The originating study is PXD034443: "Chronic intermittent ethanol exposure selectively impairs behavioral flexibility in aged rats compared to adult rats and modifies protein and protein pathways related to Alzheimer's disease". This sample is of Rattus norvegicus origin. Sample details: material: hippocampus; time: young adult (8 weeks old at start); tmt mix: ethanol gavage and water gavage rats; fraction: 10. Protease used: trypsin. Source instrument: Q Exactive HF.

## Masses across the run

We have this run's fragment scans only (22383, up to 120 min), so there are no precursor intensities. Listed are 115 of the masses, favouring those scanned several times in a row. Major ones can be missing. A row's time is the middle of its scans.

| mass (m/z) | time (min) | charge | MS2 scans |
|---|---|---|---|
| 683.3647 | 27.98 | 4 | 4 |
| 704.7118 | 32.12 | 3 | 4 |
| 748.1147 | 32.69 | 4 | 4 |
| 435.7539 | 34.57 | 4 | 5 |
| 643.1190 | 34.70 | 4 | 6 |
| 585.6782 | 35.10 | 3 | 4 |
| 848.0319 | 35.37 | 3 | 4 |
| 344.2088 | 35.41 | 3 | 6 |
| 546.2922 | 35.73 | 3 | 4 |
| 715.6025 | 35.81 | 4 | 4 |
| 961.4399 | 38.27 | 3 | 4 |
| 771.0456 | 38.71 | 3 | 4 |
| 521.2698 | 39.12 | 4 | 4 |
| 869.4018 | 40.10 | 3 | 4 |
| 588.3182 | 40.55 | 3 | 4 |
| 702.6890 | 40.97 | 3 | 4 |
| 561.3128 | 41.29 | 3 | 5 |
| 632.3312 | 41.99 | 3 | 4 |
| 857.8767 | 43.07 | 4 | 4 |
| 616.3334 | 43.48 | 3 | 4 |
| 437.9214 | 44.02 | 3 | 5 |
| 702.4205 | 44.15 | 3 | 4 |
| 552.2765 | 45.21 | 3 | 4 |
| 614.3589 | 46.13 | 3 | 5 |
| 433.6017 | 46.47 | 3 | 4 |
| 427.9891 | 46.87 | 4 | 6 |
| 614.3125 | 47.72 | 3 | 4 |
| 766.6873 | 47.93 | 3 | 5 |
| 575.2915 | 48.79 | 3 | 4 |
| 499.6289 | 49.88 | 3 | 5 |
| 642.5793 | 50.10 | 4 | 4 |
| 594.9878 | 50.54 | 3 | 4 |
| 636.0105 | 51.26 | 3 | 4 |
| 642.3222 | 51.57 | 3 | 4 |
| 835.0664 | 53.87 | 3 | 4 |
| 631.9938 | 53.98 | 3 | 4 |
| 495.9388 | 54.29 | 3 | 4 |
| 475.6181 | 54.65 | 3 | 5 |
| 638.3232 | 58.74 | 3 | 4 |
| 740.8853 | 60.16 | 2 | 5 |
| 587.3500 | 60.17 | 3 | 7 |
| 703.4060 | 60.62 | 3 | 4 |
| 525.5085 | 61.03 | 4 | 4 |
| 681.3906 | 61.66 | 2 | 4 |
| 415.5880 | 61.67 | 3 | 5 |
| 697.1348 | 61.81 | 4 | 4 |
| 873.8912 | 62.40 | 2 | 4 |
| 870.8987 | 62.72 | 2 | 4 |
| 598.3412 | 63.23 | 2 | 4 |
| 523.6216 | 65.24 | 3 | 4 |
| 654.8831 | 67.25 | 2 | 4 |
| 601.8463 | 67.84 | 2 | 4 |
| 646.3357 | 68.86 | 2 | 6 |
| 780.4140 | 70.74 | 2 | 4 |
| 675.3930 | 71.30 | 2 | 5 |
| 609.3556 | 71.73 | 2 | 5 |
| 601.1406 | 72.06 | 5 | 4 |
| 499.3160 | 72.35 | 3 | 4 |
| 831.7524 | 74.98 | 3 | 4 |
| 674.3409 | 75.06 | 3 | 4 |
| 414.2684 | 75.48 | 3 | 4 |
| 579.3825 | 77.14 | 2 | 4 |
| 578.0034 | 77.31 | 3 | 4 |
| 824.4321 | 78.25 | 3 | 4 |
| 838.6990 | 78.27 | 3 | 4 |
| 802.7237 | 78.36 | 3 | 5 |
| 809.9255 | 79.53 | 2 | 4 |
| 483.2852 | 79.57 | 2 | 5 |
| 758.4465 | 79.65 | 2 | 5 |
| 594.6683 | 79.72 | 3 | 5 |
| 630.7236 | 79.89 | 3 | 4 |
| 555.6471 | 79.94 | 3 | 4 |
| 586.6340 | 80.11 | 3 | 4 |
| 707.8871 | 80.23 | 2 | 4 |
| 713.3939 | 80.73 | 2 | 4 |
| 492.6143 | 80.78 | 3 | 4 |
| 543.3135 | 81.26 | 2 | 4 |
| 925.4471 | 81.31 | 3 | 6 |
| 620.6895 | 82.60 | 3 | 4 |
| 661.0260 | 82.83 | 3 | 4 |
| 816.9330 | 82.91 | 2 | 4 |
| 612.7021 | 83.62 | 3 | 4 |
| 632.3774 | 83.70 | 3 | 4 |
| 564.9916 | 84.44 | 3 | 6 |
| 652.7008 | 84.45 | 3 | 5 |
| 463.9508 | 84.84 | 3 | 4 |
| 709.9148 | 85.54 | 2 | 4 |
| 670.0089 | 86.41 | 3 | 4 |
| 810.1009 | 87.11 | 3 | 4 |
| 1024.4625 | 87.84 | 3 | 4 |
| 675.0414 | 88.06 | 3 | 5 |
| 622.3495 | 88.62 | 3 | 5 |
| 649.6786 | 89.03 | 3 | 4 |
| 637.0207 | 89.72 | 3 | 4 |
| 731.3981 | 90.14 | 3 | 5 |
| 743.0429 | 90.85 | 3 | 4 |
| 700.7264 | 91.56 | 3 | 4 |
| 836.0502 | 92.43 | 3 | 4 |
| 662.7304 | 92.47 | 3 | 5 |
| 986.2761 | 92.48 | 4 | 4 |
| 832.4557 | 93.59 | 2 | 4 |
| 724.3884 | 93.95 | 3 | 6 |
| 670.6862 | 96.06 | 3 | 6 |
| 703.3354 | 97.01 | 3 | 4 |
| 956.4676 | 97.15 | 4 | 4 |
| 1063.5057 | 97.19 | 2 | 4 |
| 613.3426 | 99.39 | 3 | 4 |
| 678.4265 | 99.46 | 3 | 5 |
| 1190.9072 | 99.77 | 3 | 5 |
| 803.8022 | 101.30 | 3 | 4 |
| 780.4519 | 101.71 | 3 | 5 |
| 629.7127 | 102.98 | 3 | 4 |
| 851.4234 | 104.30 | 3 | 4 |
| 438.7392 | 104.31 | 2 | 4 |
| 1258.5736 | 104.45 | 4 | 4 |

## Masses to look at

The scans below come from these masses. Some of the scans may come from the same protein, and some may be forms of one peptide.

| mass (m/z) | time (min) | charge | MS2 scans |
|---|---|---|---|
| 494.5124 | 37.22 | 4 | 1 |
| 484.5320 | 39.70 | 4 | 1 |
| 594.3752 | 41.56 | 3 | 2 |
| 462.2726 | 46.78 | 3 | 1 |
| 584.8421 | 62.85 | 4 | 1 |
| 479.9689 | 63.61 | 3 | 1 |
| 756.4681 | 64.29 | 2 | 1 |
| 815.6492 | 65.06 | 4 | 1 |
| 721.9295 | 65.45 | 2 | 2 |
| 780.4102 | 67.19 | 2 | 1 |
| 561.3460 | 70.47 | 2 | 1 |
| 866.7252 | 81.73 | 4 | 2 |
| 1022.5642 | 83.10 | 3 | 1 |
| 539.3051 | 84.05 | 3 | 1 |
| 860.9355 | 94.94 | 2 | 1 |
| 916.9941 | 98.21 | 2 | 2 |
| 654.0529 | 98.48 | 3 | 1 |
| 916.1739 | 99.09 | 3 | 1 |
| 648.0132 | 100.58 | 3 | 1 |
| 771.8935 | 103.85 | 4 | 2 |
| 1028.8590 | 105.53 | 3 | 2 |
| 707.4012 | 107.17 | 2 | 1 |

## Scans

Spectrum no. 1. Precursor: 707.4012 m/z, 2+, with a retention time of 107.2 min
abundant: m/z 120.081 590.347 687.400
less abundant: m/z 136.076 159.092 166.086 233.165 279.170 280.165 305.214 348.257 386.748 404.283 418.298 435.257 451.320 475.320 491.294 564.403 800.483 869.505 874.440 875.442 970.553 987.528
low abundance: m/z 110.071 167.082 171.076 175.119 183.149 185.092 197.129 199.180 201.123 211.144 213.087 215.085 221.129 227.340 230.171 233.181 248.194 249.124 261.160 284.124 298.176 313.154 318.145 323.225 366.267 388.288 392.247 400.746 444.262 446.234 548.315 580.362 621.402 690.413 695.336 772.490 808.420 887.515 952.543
First choice: (tmtpro)-VADPISTFLF (confidence 99%)
From: Probable proton-coupled zinc antiporter SLC30A3 (Slc30a3, Q6QIX3)
Annotation: 166.086 (y1), 279.170 (y2), 404.283 (b1), 475.320 (b2), 590.347 (b3), 687.400 (b4), 800.483 (b5), 887.515 (b6), 261.160 (y2-H2O), 869.505 (b6-H2O), 970.553 (b7-H2O), 772.490 (a5), 183.149 (PI-CO internal), 185.092 (DP-CO internal), 201.123 (IS internal), 211.144 (PI internal), 213.087 (DP internal), 221.129 (TF-CO internal), 249.124 (TF internal), 280.165 (PIS-H2O internal), 284.124 (ADP internal), 298.176 (PIS internal), 120.081 (immonium F), 305.214 (tag ion)

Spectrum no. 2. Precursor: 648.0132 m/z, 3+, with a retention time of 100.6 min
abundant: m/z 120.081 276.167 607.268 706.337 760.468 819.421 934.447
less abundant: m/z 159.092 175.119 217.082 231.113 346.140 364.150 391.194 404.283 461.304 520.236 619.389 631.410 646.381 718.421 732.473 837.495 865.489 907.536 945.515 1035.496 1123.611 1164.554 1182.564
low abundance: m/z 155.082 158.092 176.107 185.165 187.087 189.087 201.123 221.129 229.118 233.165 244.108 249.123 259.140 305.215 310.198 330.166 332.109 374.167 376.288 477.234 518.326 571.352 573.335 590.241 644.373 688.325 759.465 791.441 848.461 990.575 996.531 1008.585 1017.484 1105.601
First choice: (tmtpro)-VGWIFTDLVSEDTR (confidence 99%)
From: Nuclear protein localization protein 4 homolog (Nploc4, Q9ES54)
Annotation: 175.119 (y1), 276.167 (y2), 391.194 (y3), 520.236 (y4), 607.268 (y5), 706.337 (y6), 819.421 (y7), 934.447 (y8), 1035.496 (y9), 1182.564 (y10), 404.283 (b1), 461.304 (b2), 760.468 (b4), 907.536 (b5), 1008.585 (b6), 1123.611 (b7), 158.092 (y1-NH3), 259.140 (y2-NH3), 374.167 (y3-NH3), 590.241 (y5-NH3), 688.325 (y6-H2O), 1017.484 (y9-H2O), 1164.554 (y10-H2O), 990.575 (b6-H2O), 1105.601 (b7-H2O), 376.288 (a1), 619.389 (a3), 732.473 (a4), 189.087 (TD-CO internal), 201.123 (DL-CO internal), 217.082 (TD internal), 221.129 (FT-CO internal), 229.118 (DL internal), 231.113 (FT-H2O internal), 244.108 (GW internal), 249.123 (FT internal), 330.166 (TDL internal), 332.109 (SED internal), 346.140 (FTD-H2O internal), 364.150 (FTD internal), 477.234 (IFTD internal), 120.081 (immonium F), 159.092 (immonium W), 305.215 (tag ion)

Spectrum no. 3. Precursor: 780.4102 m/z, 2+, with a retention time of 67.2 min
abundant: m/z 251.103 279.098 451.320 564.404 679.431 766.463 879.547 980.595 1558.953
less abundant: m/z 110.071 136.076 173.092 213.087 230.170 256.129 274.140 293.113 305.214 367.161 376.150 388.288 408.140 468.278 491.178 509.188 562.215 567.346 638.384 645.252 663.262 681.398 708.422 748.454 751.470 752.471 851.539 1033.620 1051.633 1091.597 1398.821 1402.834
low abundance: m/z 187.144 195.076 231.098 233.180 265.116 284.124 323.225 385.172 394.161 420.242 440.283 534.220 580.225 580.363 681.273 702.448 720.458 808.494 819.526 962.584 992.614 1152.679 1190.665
First choice: DYETATLSDIK(tmtpro) (confidence 99%)
From: Alpha-actinin-4 (Actn4, Q9QXQ0)
Annotation: 451.320 (y1), 564.404 (y2), 679.431 (y3), 766.463 (y4), 879.547 (y5), 980.595 (y6), 1051.633 (y7), 1152.679 (y8), 279.098 (b2), 408.140 (b3), 509.188 (b4), 580.225 (b5), 681.273 (b6), 748.454 (y4-H2O), 962.584 (y6-H2O), 1033.620 (y7-H2O), 491.178 (b4-H2O), 562.215 (b5-H2O), 663.262 (b6-H2O), 251.103 (a2), 173.092 (TA internal), 213.087 (ET-H2O internal), 231.098 (ET internal), 256.129 (TAT-H2O internal), 265.116 (YE-CO internal), 274.140 (TAT internal), 293.113 (YE internal), 376.150 (YET-H2O internal), 394.161 (YET internal), 136.076 (immonium Y), 305.214 (tag ion)

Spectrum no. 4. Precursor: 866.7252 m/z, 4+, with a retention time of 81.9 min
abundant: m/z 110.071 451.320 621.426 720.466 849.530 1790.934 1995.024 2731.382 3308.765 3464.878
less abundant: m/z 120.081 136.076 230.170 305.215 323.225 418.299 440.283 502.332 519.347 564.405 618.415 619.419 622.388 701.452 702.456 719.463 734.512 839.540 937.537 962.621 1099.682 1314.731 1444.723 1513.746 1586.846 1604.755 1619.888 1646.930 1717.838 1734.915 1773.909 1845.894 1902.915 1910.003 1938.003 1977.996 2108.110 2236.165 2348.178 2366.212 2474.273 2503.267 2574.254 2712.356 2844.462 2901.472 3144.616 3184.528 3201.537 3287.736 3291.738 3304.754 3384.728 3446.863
First choice: (tmtpro)-K(tmtpro)NNFSDTGNFGFGIQEHIDLGIK(tmtpro) (confidence 98%)
From: Large ribosomal subunit protein uL5 (Rpl11, P62914)
Annotation: 451.320 (y1), 564.405 (y2), 621.426 (y3), 734.512 (y4), 849.530 (y5), 962.621 (y6), 1099.682 (y7), 1314.731 (b6), 1586.846 (b9), 1790.934 (b11), 1938.003 (b12), 1995.024 (b13), 2108.110 (b14), 2236.165 (b15), 1773.909 (b11-NH3), 1977.996 (b13-NH3), 2348.178 (b16-NH3), 2712.356 (b19-H2O), 1910.003 (a12), 110.071 (immonium H), 120.081 (immonium F), 305.215 (tag ion)

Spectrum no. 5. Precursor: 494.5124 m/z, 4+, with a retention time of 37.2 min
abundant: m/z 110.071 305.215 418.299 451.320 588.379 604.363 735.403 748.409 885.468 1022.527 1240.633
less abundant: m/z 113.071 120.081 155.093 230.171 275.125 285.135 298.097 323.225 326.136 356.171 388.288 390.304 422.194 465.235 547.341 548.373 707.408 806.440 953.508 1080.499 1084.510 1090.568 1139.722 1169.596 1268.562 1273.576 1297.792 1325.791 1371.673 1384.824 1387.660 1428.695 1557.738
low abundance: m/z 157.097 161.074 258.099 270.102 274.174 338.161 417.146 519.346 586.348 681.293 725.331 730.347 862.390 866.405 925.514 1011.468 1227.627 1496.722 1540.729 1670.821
First choice: (tmtpro)-LEGMAFHHC(cam)HK(tmtpro) (confidence 99%)
From: Probable proton-coupled zinc antiporter SLC30A3 (Slc30a3, Q6QIX3)
Annotation: 451.320 (y1), 588.379 (y2), 748.409 (y3), 885.468 (y4), 1022.527 (y5), 1169.596 (y6), 1240.633 (y7), 1371.673 (y8), 1428.695 (y9), 1557.738 (y10), 418.299 (b1), 547.341 (b2), 604.363 (b3), 735.403 (b4), 806.440 (b5), 953.508 (b6), 1090.568 (b7), 1227.627 (b8), 1387.660 (b9), 586.348 (b3-H2O), 390.304 (a1), 519.346 (a2), 707.408 (a4), 925.514 (a6), 270.102 (HC(cam)-CO internal), 275.125 (HH internal), 285.135 (FH internal), 298.097 (HC(cam) internal), 356.171 (AFH internal), 422.194 (FHH internal), 110.071 (immonium H), 120.081 (immonium F), 305.215 (tag ion)

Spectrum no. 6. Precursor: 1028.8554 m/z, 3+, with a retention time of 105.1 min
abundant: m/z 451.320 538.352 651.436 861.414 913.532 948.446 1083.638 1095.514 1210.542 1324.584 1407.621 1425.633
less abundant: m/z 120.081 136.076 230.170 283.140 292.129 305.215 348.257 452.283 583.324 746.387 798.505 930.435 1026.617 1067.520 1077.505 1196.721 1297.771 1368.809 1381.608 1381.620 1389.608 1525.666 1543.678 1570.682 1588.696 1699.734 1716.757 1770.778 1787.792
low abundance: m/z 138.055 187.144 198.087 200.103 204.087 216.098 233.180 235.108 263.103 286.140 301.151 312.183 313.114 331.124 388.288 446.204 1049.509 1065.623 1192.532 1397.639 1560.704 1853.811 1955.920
First choice: (tmtpro)-FMYDSFDNTYQATIGIDFLSK(tmtpro) (confidence 99%)
From: Ras-related protein Rab-6A (Rab6a, Q9WVB1)
Annotation: 451.320 (y1), 538.352 (y2), 651.436 (y3), 798.505 (y4), 913.532 (y5), 1026.617 (y6), 1083.638 (y7), 1196.721 (y8), 1297.771 (y9), 1368.809 (y10), 452.283 (b1), 583.324 (b2), 746.387 (b3), 861.414 (b4), 948.446 (b5), 1095.514 (b6), 1210.542 (b7), 1324.584 (b8), 1425.633 (b9), 1588.696 (b10), 1716.757 (b11), 1787.792 (b12), 1065.623 (y7-H2O), 930.435 (b5-H2O), 1077.505 (b6-H2O), 1192.532 (b7-H2O), 1407.621 (b9-H2O), 1570.682 (b10-H2O), 1699.734 (b11-NH3), 1770.778 (b12-NH3), 1067.520 (a6), 1397.639 (a9), 1560.704 (a10), 198.087 (NT-H2O internal), 200.103 (QA internal), 216.098 (NT internal), 235.108 (SF internal), 263.103 (FD internal), 283.140 (QAT-H2O internal), 286.140 (GID internal), 292.129 (YQ internal), 301.151 (QAT internal), 313.114 (DNT-H2O internal), 331.124 (DNT internal), 120.081 (immonium F), 136.076 (immonium Y), 305.215 (tag ion)

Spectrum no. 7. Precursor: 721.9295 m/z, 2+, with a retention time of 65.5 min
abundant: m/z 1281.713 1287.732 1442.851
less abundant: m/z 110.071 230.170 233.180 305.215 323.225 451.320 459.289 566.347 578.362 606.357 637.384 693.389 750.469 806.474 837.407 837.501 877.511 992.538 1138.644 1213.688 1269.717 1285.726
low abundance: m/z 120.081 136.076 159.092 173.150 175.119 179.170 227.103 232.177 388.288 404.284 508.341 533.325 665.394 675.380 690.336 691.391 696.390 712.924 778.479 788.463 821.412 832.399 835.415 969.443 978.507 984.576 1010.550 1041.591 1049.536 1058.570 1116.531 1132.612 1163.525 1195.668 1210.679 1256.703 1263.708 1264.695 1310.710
First choice: (tmtpro)-PGFSIADK(tmtpro) (confidence 99%)
From: Large ribosomal subunit protein uL5 (Rpl11, P62914)
Annotation: 451.320 (y1), 566.347 (y2), 637.384 (y3), 750.469 (y4), 837.501 (y5), 984.576 (y6), 1041.591 (y7), 459.289 (b2), 606.357 (b3), 693.389 (b4), 806.474 (b5), 877.511 (b6), 992.538 (b7), 675.380 (b4-H2O), 788.463 (b5-H2O), 578.362 (a3), 665.394 (a4), 778.479 (a5), 712.924 (parent-H2O^2), 1442.851 (parent), 120.081 (immonium F), 305.215 (tag ion)

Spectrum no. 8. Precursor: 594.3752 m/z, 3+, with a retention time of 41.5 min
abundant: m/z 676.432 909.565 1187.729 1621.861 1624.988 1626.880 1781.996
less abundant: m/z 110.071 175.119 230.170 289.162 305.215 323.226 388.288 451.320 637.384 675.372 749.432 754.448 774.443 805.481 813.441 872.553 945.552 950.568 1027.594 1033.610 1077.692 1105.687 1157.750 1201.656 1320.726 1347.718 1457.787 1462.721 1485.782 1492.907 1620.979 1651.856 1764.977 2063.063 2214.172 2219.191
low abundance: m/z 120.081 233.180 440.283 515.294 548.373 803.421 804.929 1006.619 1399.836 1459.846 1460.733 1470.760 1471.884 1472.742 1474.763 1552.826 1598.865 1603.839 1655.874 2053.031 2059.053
First choice: (tmtpro)-GK(tmtpro)DPVPGAK(tmtpro) (confidence 95%)
From: WD repeat-containing protein 91 (Wdr91, B2RYI0)
Annotation: 451.320 (y1), 676.432 (y4), 872.553 (y6), 909.565 (b3), 1006.619 (b4), 1105.687 (b5), 1077.692 (a5), 305.215 (tag ion)

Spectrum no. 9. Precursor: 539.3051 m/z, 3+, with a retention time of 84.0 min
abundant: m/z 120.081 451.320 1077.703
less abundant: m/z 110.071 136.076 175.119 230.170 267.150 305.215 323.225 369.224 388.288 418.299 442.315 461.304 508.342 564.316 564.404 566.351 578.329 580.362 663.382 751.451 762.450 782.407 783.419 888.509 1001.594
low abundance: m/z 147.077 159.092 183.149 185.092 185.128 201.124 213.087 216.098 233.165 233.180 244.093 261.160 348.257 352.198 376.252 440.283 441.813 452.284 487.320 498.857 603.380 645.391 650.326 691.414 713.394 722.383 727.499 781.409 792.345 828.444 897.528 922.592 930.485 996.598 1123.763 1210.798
First choice: (tmtpro)-LC(cam)LPDFDK(tmtpro) (confidence 98%)
From: Branched-chain-amino-acid aminotransferase, mitochondrial (Bcat2, O35854)
Annotation: 451.320 (y1), 566.351 (y2), 828.444 (y4), 418.299 (b1), 578.329 (b2), 691.414 (b3), 120.081 (immonium F), 305.215 (tag ion)

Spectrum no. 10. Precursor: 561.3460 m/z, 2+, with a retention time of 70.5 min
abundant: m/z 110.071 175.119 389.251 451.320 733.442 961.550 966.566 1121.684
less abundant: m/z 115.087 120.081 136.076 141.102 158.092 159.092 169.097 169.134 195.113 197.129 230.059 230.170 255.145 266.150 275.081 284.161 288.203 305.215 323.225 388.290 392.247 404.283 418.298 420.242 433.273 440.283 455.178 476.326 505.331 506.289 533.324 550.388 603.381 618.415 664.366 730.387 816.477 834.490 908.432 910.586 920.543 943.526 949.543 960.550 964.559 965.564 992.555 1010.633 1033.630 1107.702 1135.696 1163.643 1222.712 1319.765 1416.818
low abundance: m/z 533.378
First choice: (tmtpro)-SLLDTLR (confidence 99%)
From: Serine/threonine-protein phosphatase 4 regulatory subunit 1 (Ppp4r1, Q8VI02)
Annotation: 175.119 (y1), 288.203 (y2), 389.251 (y3), 392.247 (b1), 505.331 (b2), 618.415 (b3), 733.442 (b4), 834.490 (b5), 158.092 (y1-NH3), 816.477 (b5-H2O), 1121.684 (parent), 305.215 (tag ion)

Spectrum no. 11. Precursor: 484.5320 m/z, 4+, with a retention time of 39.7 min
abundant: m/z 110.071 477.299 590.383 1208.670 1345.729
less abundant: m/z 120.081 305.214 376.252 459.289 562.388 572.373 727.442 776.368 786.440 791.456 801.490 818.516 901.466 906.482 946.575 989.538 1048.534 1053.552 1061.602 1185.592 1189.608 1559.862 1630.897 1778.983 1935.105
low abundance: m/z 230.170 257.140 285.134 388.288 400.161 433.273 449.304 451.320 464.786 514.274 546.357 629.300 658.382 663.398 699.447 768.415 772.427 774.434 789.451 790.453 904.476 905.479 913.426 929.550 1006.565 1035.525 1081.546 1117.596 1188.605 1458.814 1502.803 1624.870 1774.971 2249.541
First choice: (tmtpro)-ATLHFDQPNRK(tmtpro) (confidence 99%)
From: RAB11-binding protein RELCH (Relch, A0A8I6AUX6)
Annotation: 451.320 (y1), 818.516 (y4), 946.575 (y5), 1061.602 (y6), 1208.670 (y7), 1345.729 (y8), 1458.814 (y9), 1559.862 (y10), 376.252 (b1), 477.299 (b2), 590.383 (b3), 727.442 (b4), 989.538 (b6), 1117.596 (b7), 801.490 (y4-NH3), 929.550 (y5-NH3), 459.289 (b2-H2O), 572.373 (b3-H2O), 449.304 (a2), 562.388 (a3), 699.447 (a4), 1935.105 (parent), 257.140 (HF-CO internal), 285.134 (HF internal), 400.161 (HFD internal), 110.071 (immonium H), 120.081 (immonium F), 305.214 (tag ion)

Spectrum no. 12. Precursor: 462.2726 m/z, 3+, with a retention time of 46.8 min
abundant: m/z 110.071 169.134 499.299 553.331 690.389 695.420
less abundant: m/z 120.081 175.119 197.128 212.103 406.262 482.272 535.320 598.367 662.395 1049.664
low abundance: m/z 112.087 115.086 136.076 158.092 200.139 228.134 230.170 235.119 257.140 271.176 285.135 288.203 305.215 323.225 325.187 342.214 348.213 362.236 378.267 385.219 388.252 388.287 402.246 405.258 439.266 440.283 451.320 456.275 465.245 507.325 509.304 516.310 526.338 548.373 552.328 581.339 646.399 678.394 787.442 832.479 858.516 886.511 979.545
First choice: (tmtpro)-TFHPVPNLR (confidence 99%)
From: Leucine-rich repeat transmembrane neuronal protein 4 (Lrrtm4, B4F7C5)
Annotation: 175.119 (y1), 288.203 (y2), 402.246 (y3), 499.299 (y4), 598.367 (y5), 695.420 (y6), 348.213 (y6^2), 832.479 (y7), 979.545 (y8), 406.262 (b1), 553.331 (b2), 690.389 (b3), 787.442 (b4), 886.511 (b5), 158.092 (y1-NH3), 271.176 (y2-NH3), 385.219 (y3-NH3), 482.272 (y4-NH3), 581.339 (y5-NH3), 678.394 (y6-NH3), 535.320 (b2-H2O), 378.267 (a1), 662.395 (a3), 858.516 (a5), 169.134 (PV-CO internal), 197.128 (PV internal), 200.139 (NL-CO internal), 212.103 (PN internal), 228.134 (NL internal), 235.119 (HP internal), 257.140 (FH-CO internal), 285.135 (FH internal), 325.187 (PNL internal), 110.071 (immonium H), 112.087 (immonium R-NH3), 120.081 (immonium F), 305.215 (tag ion)

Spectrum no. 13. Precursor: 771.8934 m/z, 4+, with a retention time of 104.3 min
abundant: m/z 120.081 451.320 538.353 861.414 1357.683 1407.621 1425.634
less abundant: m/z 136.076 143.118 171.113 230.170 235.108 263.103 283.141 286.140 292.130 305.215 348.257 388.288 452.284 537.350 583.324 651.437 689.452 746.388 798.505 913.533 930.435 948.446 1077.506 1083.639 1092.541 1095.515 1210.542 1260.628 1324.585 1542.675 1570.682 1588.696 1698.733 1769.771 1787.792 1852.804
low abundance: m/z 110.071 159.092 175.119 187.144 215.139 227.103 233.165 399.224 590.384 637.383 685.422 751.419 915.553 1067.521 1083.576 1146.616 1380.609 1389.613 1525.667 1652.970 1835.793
The same neutral mass as scan 6, at another charge. Recurring here: scan 6's b10, b12, y1, y2, y3, y4, y5 and y7.
First choice: (tmtpro)-FMYDSFDNTYQATIGIDFLSK(tmtpro) (confidence 99%)
From: Ras-related protein Rab-6A (Rab6a, Q9WVB1)
Annotation: 451.320 (y1), 538.353 (y2), 651.437 (y3), 798.505 (y4), 913.533 (y5), 1083.639 (y7), 452.284 (b1), 583.324 (b2), 746.388 (b3), 861.414 (b4), 948.446 (b5), 1095.515 (b6), 1210.542 (b7), 1324.585 (b8), 1425.634 (b9), 1588.696 (b10), 1787.792 (b12), 930.435 (b5-H2O), 1077.506 (b6-H2O), 1407.621 (b9-H2O), 1570.682 (b10-H2O), 1698.733 (b11-H2O), 1769.771 (b12-H2O), 1067.521 (a6), 143.118 (IG-CO internal), 171.113 (IG internal), 187.144 (TI-CO internal), 215.139 (TI internal), 235.108 (SF internal), 263.103 (FD internal), 286.140 (GID internal), 292.130 (YQ internal), 399.224 (IGID internal), 120.081 (immonium F), 136.076 (immonium Y), 305.215 (tag ion)

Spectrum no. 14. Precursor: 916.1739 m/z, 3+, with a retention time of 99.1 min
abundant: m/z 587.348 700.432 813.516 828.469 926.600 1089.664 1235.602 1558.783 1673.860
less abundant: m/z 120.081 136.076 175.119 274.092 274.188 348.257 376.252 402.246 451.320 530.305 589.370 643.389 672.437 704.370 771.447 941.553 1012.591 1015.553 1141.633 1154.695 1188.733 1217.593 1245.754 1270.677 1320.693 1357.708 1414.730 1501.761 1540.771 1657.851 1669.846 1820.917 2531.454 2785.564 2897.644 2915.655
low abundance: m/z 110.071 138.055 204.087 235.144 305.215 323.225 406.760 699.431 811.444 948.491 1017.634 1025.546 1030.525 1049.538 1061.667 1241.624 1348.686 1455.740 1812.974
First choice: (tmtpro)-APNILLYVGSGSEEALGQLQQVR (confidence 99%)
From: Holocarboxylase synthetase (Hlcs, D4AA38)
Annotation: 175.119 (y1), 274.188 (y2), 402.246 (y3), 530.305 (y4), 643.389 (y5), 771.447 (y6), 828.469 (y7), 941.553 (y8), 1012.591 (y9), 1141.633 (y10), 1270.677 (y11), 1357.708 (y12), 1414.730 (y13), 1501.761 (y14), 1558.783 (y15), 1657.851 (y16), 1820.917 (y17), 376.252 (b1), 587.348 (b3), 700.432 (b4), 813.516 (b5), 926.600 (b6), 1089.664 (b7), 1188.733 (b8), 1245.754 (b9), 811.444 (y7-NH3), 1540.771 (y15-H2O), 348.257 (a1), 672.437 (a4), 1061.667 (a7), 136.076 (immonium Y), 305.215 (tag ion)

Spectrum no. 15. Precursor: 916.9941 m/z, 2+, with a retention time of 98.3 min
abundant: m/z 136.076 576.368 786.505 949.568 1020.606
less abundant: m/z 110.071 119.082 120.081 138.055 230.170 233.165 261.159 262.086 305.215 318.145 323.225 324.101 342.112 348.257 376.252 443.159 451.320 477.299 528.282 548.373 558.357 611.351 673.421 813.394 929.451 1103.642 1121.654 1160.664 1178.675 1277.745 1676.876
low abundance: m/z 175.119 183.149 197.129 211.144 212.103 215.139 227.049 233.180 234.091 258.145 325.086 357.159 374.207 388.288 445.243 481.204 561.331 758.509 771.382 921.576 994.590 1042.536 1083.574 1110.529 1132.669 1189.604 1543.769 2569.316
First choice: (tmtpro)-ATVPIYATGVLTC(cam)Y (confidence 99%)
From: RAB11-binding protein RELCH (Relch, A0A8I6AUX6)
Annotation: 342.112 (y2), 443.159 (y3), 376.252 (b1), 477.299 (b2), 576.368 (b3), 673.421 (b4), 786.505 (b5), 949.568 (b6), 1020.606 (b7), 1121.654 (b8), 1178.675 (b9), 1277.745 (b10), 324.101 (y2-H2O), 558.357 (b3-H2O), 1103.642 (b8-H2O), 1160.664 (b9-H2O), 348.257 (a1), 548.373 (a3), 758.509 (a5), 921.576 (a6), 183.149 (PI-CO internal), 197.129 (VP internal), 211.144 (PI internal), 215.139 (LT internal), 234.091 (TC(cam)-CO internal), 258.145 (TGV internal), 262.086 (TC(cam) internal), 374.207 (PIY internal), 445.243 (PIYA internal), 136.076 (immonium Y), 305.215 (tag ion)

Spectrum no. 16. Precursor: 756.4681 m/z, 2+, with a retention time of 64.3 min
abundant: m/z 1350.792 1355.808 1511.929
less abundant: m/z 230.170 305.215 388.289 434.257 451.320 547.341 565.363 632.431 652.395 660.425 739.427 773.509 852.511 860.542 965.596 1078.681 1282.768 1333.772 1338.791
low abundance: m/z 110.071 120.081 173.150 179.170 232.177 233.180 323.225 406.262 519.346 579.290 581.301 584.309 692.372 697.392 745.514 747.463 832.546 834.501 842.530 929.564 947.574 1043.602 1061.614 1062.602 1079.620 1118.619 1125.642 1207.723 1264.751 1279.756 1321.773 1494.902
First choice: (tmtpro)-ELILSSNK(tmtpro) (confidence 99%)
From: Leucine-rich repeat transmembrane neuronal protein 4 (Lrrtm4, B4F7C5) (or a close relative)
Annotation: 451.320 (y1), 565.363 (y2), 652.395 (y3), 739.427 (y4), 852.511 (y5), 965.596 (y6), 1078.681 (y7), 434.257 (b1), 547.341 (b2), 660.425 (b3), 773.509 (b4), 860.542 (b5), 947.574 (b6), 1061.614 (b7), 834.501 (y5-H2O), 842.530 (b5-H2O), 929.564 (b6-H2O), 1043.602 (b7-H2O), 406.262 (a1), 519.346 (a2), 632.431 (a3), 745.514 (a4), 832.546 (a5), 747.463 (parent-H2O^2), 1511.929 (parent), 305.215 (tag ion)

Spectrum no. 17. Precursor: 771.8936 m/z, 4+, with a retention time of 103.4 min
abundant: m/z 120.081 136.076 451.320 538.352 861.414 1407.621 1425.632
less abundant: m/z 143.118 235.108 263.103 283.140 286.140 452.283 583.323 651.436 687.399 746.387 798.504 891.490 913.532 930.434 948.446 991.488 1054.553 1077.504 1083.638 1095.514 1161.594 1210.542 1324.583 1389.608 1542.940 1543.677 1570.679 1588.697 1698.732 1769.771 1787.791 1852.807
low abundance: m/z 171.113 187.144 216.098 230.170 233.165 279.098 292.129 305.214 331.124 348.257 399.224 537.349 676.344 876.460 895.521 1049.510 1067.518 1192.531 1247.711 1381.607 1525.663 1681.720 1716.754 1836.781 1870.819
The same precursor as scan 13. Shared peaks include that scan's b10, b12, y1, y2, y3, y4, y5 and y7.
First choice: (tmtpro)-FMYDSFDNTYQATIGIDFLSK(tmtpro) (confidence 99%)
From: Ras-related protein Rab-6A (Rab6a, Q9WVB1)
Annotation: 451.320 (y1), 538.352 (y2), 651.436 (y3), 798.504 (y4), 913.532 (y5), 1083.638 (y7), 452.283 (b1), 583.323 (b2), 746.387 (b3), 861.414 (b4), 948.446 (b5), 1095.514 (b6), 1210.542 (b7), 1324.583 (b8), 1425.632 (b9), 1588.697 (b10), 1716.754 (b11), 1787.791 (b12), 895.521 (y5-H2O), 930.434 (b5-H2O), 1077.504 (b6-H2O), 1192.531 (b7-H2O), 1407.621 (b9-H2O), 1570.679 (b10-H2O), 1698.732 (b11-H2O), 1769.771 (b12-H2O), 1870.819 (b13-H2O), 1067.518 (a6), 143.118 (IG-CO internal), 171.113 (IG internal), 216.098 (NT internal), 235.108 (SF internal), 263.103 (FD internal), 279.098 (YD internal), 286.140 (GID internal), 292.129 (YQ internal), 331.124 (DNT internal), 399.224 (IGID internal), 120.081 (immonium F), 136.076 (immonium Y), 305.214 (tag ion)

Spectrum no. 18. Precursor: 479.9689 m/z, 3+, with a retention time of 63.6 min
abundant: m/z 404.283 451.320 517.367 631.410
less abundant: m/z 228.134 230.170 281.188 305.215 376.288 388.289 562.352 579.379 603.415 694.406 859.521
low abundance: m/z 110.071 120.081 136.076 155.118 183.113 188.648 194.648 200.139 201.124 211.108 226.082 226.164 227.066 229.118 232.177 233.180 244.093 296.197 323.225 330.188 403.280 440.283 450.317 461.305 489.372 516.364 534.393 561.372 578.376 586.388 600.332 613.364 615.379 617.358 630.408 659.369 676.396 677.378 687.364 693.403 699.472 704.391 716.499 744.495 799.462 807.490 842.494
First choice: (tmtpro)-VLNIDQK(tmtpro) (confidence 99%)
From: Protein archease (Zbtb8os, A0ABK0LUJ7)
Annotation: 451.320 (y1), 226.164 (y1^2), 579.379 (y2), 694.406 (y3), 807.490 (y4), 404.283 (b1), 517.367 (b2), 631.410 (b3), 744.495 (b4), 859.521 (b5), 561.372 (y2-H2O), 562.352 (y2-NH3), 676.396 (y3-H2O), 677.378 (y3-NH3), 842.494 (b5-NH3), 376.288 (a1), 489.372 (a2), 603.415 (a3), 716.499 (a4), 200.139 (LN-CO internal), 201.124 (ID-CO internal), 228.134 (LN internal), 229.118 (ID internal), 244.093 (DQ internal), 305.215 (tag ion)

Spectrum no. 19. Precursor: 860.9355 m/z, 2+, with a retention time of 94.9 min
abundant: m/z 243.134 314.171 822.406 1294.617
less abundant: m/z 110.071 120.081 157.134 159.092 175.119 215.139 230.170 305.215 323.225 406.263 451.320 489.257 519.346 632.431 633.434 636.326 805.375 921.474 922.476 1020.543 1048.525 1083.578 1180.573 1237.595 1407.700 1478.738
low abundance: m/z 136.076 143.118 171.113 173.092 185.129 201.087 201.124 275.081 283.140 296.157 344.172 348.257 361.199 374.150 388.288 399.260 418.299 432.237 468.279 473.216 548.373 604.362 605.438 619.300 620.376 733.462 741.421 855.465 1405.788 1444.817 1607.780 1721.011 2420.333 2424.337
First choice: IEALGGC(cam)VVWFGAWR (confidence 99%)
From: Protein phosphatase 1E (Ppm1e, Q80Z30)
Annotation: 175.119 (y1), 361.199 (y2), 432.237 (y3), 489.257 (y4), 636.326 (y5), 822.406 (y6), 921.474 (y7), 1020.543 (y8), 1180.573 (y9), 1237.595 (y10), 619.300 (y10^2), 1294.617 (y11), 1407.700 (y12), 1478.738 (y13), 1607.780 (y14), 243.134 (b2), 314.171 (b3), 344.172 (y2-NH3), 805.375 (y6-NH3), 296.157 (b3-H2O), 215.139 (a2), 143.118 (LG-CO internal), 157.134 (AL-CO internal), 171.113 (LG internal), 173.092 (EA-CO internal), 185.129 (AL internal), 201.087 (EA internal), 275.081 (GGC(cam) internal), 374.150 (GGC(cam)V internal), 120.081 (immonium F), 159.092 (immonium W), 922.476 (y7 M+1)

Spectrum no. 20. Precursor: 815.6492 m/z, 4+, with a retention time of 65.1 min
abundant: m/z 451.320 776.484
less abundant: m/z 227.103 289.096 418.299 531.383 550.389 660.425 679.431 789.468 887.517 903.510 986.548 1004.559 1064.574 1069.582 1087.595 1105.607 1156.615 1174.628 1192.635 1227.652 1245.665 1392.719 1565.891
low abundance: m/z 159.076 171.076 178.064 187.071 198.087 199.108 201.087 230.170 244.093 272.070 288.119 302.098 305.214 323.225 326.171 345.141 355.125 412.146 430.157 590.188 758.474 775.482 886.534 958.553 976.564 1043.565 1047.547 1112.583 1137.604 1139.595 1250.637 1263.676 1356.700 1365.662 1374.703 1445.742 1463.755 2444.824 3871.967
First choice: (tmtpro)-ILEENTTSAEASSEQDGEC(cam)QPEVK(tmtpro) (confidence 99%)
From: non-specific serine/threonine protein kinase (Srpk2, A0A8I6GM61)
Annotation: 451.320 (y1), 550.389 (y2), 679.431 (y3), 776.484 (y4), 1064.574 (y6), 1250.637 (y8), 1365.662 (y9), 418.299 (b1), 531.383 (b2), 660.425 (b3), 789.468 (b4), 903.510 (b5), 1004.559 (b6), 1105.607 (b7), 1192.635 (b8), 1263.676 (b9), 1392.719 (b10), 1463.755 (b11), 758.474 (y4-H2O), 886.534 (y5-H2O), 887.517 (y5-NH3), 1047.547 (y6-NH3), 986.548 (b6-H2O), 1087.595 (b7-H2O), 1174.628 (b8-H2O), 1245.665 (b9-H2O), 1374.703 (b10-H2O), 1445.742 (b11-H2O), 976.564 (a6), 159.076 (SA internal), 187.071 (GE internal), 199.108 (PE-CO internal), 201.087 (AE internal), 227.103 (PE internal), 244.093 (EN internal), 288.119 (SAE internal), 289.096 (C(cam)Q internal), 302.098 (DGE internal), 326.171 (PEV internal), 345.141 (ENT internal), 430.157 (EQDG internal), 305.214 (tag ion)

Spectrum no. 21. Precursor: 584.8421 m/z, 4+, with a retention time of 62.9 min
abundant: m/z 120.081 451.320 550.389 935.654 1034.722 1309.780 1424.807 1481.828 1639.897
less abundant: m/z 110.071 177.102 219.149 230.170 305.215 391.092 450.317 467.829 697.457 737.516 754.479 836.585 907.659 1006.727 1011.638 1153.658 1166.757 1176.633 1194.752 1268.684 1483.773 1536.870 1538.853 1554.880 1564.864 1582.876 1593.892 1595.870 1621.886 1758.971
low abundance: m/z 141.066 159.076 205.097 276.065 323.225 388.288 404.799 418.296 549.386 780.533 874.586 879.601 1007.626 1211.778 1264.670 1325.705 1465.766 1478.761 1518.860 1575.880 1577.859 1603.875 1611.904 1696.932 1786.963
First choice: (tmtpro)-K(tmtpro)VVVC(cam)DN(deam)GTGFVK(tmtpro) (confidence 98%)
From: Actin-related protein 2 (Actr2, Q5M7U6)
Annotation: 451.320 (y1), 550.389 (y2), 697.457 (y3), 754.479 (y4), 737.516 (b1), 836.585 (b2), 935.654 (b3), 1034.722 (b4), 1194.752 (b5), 1309.780 (b6), 1424.807 (b7), 1481.828 (b8), 1582.876 (b9), 1639.897 (b10), 1786.963 (b11), 1564.864 (b9-H2O), 1621.886 (b10-H2O), 907.659 (a3), 1006.727 (a4), 1166.757 (a5), 1554.880 (a9), 1611.904 (a10), 1758.971 (a11), 141.066 (GT-H2O internal), 159.076 (GT internal), 177.102 (GF-CO internal), 205.097 (GF internal), 276.065 (C(cam)D internal), 391.092 (C(cam)DN(deam) internal), 120.081 (immonium F), 305.215 (tag ion)

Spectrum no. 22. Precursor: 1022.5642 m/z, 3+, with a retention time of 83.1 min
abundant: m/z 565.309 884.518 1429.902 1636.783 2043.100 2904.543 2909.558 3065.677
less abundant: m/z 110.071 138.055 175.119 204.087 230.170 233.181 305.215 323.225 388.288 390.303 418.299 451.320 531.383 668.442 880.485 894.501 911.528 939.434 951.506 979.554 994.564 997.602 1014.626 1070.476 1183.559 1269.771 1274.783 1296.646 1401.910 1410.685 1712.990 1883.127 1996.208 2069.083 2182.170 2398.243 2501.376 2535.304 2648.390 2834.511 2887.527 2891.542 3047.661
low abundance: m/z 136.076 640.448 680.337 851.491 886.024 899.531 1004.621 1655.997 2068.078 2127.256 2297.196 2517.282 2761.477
First choice: (tmtpro)-IIHTDIK(tmtpro)PENILMC(cam)VDGAYVR (confidence 99%)
From: non-specific serine/threonine protein kinase (Srpk2, A0A8I6GM61)
Annotation: 175.119 (y1), 565.309 (y5), 680.337 (y6), 939.434 (y8), 1070.476 (y9), 1183.559 (y10), 1296.646 (y11), 1410.685 (y12), 1636.783 (y14), 2069.083 (y15), 2182.170 (y16), 2297.196 (y17), 2398.243 (y18), 2535.304 (y19), 2648.390 (y20), 418.299 (b1), 531.383 (b2), 668.442 (b3), 884.518 (b5), 997.602 (b6), 1429.902 (b7), 1655.997 (b9), 1883.127 (b11), 1996.208 (b12), 2127.256 (b13), 2501.376 (b16), 2517.282 (y19-H2O), 390.303 (a1), 640.448 (a3), 1401.910 (a7), 3065.677 (parent), 110.071 (immonium H), 136.076 (immonium Y), 305.215 (tag ion)

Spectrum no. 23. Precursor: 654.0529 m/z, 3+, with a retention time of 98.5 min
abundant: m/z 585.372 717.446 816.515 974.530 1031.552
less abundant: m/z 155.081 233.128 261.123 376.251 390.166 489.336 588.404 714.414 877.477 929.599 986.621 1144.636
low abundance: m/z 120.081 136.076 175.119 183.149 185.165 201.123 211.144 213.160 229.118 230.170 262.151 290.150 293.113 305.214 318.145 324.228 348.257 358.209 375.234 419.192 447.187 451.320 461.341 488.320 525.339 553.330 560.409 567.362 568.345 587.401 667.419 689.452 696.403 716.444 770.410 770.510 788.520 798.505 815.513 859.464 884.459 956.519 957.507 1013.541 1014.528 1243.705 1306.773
First choice: (tmtpro)-ALVEVLGPYEPLLSR (confidence 99%)
From: Fam134c protein (Retreg3, B2GV94)
Annotation: 175.119 (y1), 262.151 (y2), 375.234 (y3), 488.320 (y4), 585.372 (y5), 714.414 (y6), 877.477 (y7), 974.530 (y8), 1031.552 (y9), 1144.636 (y10), 1243.705 (y11), 376.251 (b1), 489.336 (b2), 588.404 (b3), 717.446 (b4), 816.515 (b5), 929.599 (b6), 986.621 (b7), 358.209 (y3-NH3), 567.362 (y5-H2O), 568.345 (y5-NH3), 696.403 (y6-H2O), 859.464 (y7-H2O), 956.519 (y8-H2O), 957.507 (y8-NH3), 1013.541 (y9-H2O), 1014.528 (y9-NH3), 798.505 (b5-H2O), 348.257 (a1), 461.341 (a2), 560.409 (a3), 689.452 (a4), 788.520 (a5), 155.081 (GP internal), 183.149 (PL-CO internal), 185.165 (LV-CO internal), 201.123 (LS internal), 211.144 (PL internal), 213.160 (LV internal), 229.118 (VE internal), 233.128 (PY-CO internal), 261.123 (PY internal), 293.113 (YE internal), 318.145 (GPY internal), 324.228 (PLL internal), 390.166 (PYE internal), 447.187 (GPYE internal), 136.076 (immonium Y), 305.214 (tag ion)

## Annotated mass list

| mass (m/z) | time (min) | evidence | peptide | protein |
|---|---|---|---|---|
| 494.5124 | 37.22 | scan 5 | (tmtpro)-LEGMAFHHC(cam)HK(tmtpro) | Slc30a3 |
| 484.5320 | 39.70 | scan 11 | (tmtpro)-ATLHFDQPNRK(tmtpro) | Relch |
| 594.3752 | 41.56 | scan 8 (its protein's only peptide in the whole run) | (tmtpro)-GK(tmtpro)DPVPGAK(tmtpro) | Wdr91 (rests on one peptide) |
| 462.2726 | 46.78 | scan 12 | (tmtpro)-TFHPVPNLR | Lrrtm4 |
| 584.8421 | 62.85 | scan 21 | (tmtpro)-K(tmtpro)VVVC(cam)DN(deam)GTGFVK(tmtpro) | Actr2 |
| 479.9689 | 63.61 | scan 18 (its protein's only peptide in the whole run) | (tmtpro)-VLNIDQK(tmtpro) | Zbtb8os (rests on one peptide) |
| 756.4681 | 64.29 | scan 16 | (tmtpro)-ELILSSNK(tmtpro) | Lrrtm4 (or a close relative) |
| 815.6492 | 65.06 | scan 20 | (tmtpro)-ILEENTTSAEASSEQDGEC(cam)QPEVK(tmtpro) | Srpk2 |
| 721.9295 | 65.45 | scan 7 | (tmtpro)-PGFSIADK(tmtpro) | Rpl11 |
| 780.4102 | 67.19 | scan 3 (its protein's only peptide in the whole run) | DYETATLSDIK(tmtpro) | Actn4 (rests on one peptide) |
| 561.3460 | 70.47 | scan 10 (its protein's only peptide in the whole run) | (tmtpro)-SLLDTLR | Ppp4r1 (rests on one peptide) |
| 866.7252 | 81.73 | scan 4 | (tmtpro)-K(tmtpro)NNFSDTGNFGFGIQEHIDLGIK(tmtpro) | Rpl11 |
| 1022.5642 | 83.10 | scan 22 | (tmtpro)-IIHTDIK(tmtpro)PENILMC(cam)VDGAYVR | Srpk2 |
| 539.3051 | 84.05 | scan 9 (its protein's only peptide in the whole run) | (tmtpro)-LC(cam)LPDFDK(tmtpro) | Bcat2 (rests on one peptide) |
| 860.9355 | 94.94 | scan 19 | IEALGGC(cam)VVWFGAWR | Ppm1e |
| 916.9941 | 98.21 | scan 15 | (tmtpro)-ATVPIYATGVLTC(cam)Y | Relch |
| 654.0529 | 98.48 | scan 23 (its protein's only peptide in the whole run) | (tmtpro)-ALVEVLGPYEPLLSR | Retreg3 (rests on one peptide) |
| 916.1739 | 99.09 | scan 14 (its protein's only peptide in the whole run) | (tmtpro)-APNILLYVGSGSEEALGQLQQVR | Hlcs (rests on one peptide) |
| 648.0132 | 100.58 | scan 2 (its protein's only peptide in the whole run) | (tmtpro)-VGWIFTDLVSEDTR | Nploc4 (rests on one peptide) |
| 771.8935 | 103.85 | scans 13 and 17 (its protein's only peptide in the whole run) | (tmtpro)-FMYDSFDNTYQATIGIDFLSK(tmtpro) | Rab6a (rests on one peptide) |
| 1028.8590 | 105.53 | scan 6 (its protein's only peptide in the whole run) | (tmtpro)-FMYDSFDNTYQATIGIDFLSK(tmtpro) | Rab6a (rests on one peptide) |
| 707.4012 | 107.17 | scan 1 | (tmtpro)-VADPISTFLF | Slc30a3 |

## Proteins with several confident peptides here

- Scans 1 and 5: 2 peptides of Probable proton-coupled zinc antiporter SLC30A3 (Slc30a3, Q6QIX3). These scans cover residues 47-57 and 264-273 of its 388 residues.
- Scans 4 and 7: 2 peptides of Large ribosomal subunit protein uL5 (Rpl11, P62914). These scans cover residues 96-118 and 137-144 of its 178 residues.
- Scans 11 and 15: 2 peptides of RAB11-binding protein RELCH (Relch, A0A8I6AUX6). These scans cover residues 476-486 and 903-916 of its 1214 residues.
- Scans 12 and 16: 2 peptides of Leucine-rich repeat transmembrane neuronal protein 4 (Lrrtm4, B4F7C5). These scans cover residues 113-120 and 128-136 of its 590 residues. 1 of the peptides could also come from a close relative.
- Scans 20 and 22: 2 peptides of non-specific serine/threonine protein kinase (Srpk2, A0A8I6GM61). These scans cover residues 374-394 and 465-488 of its 847 residues.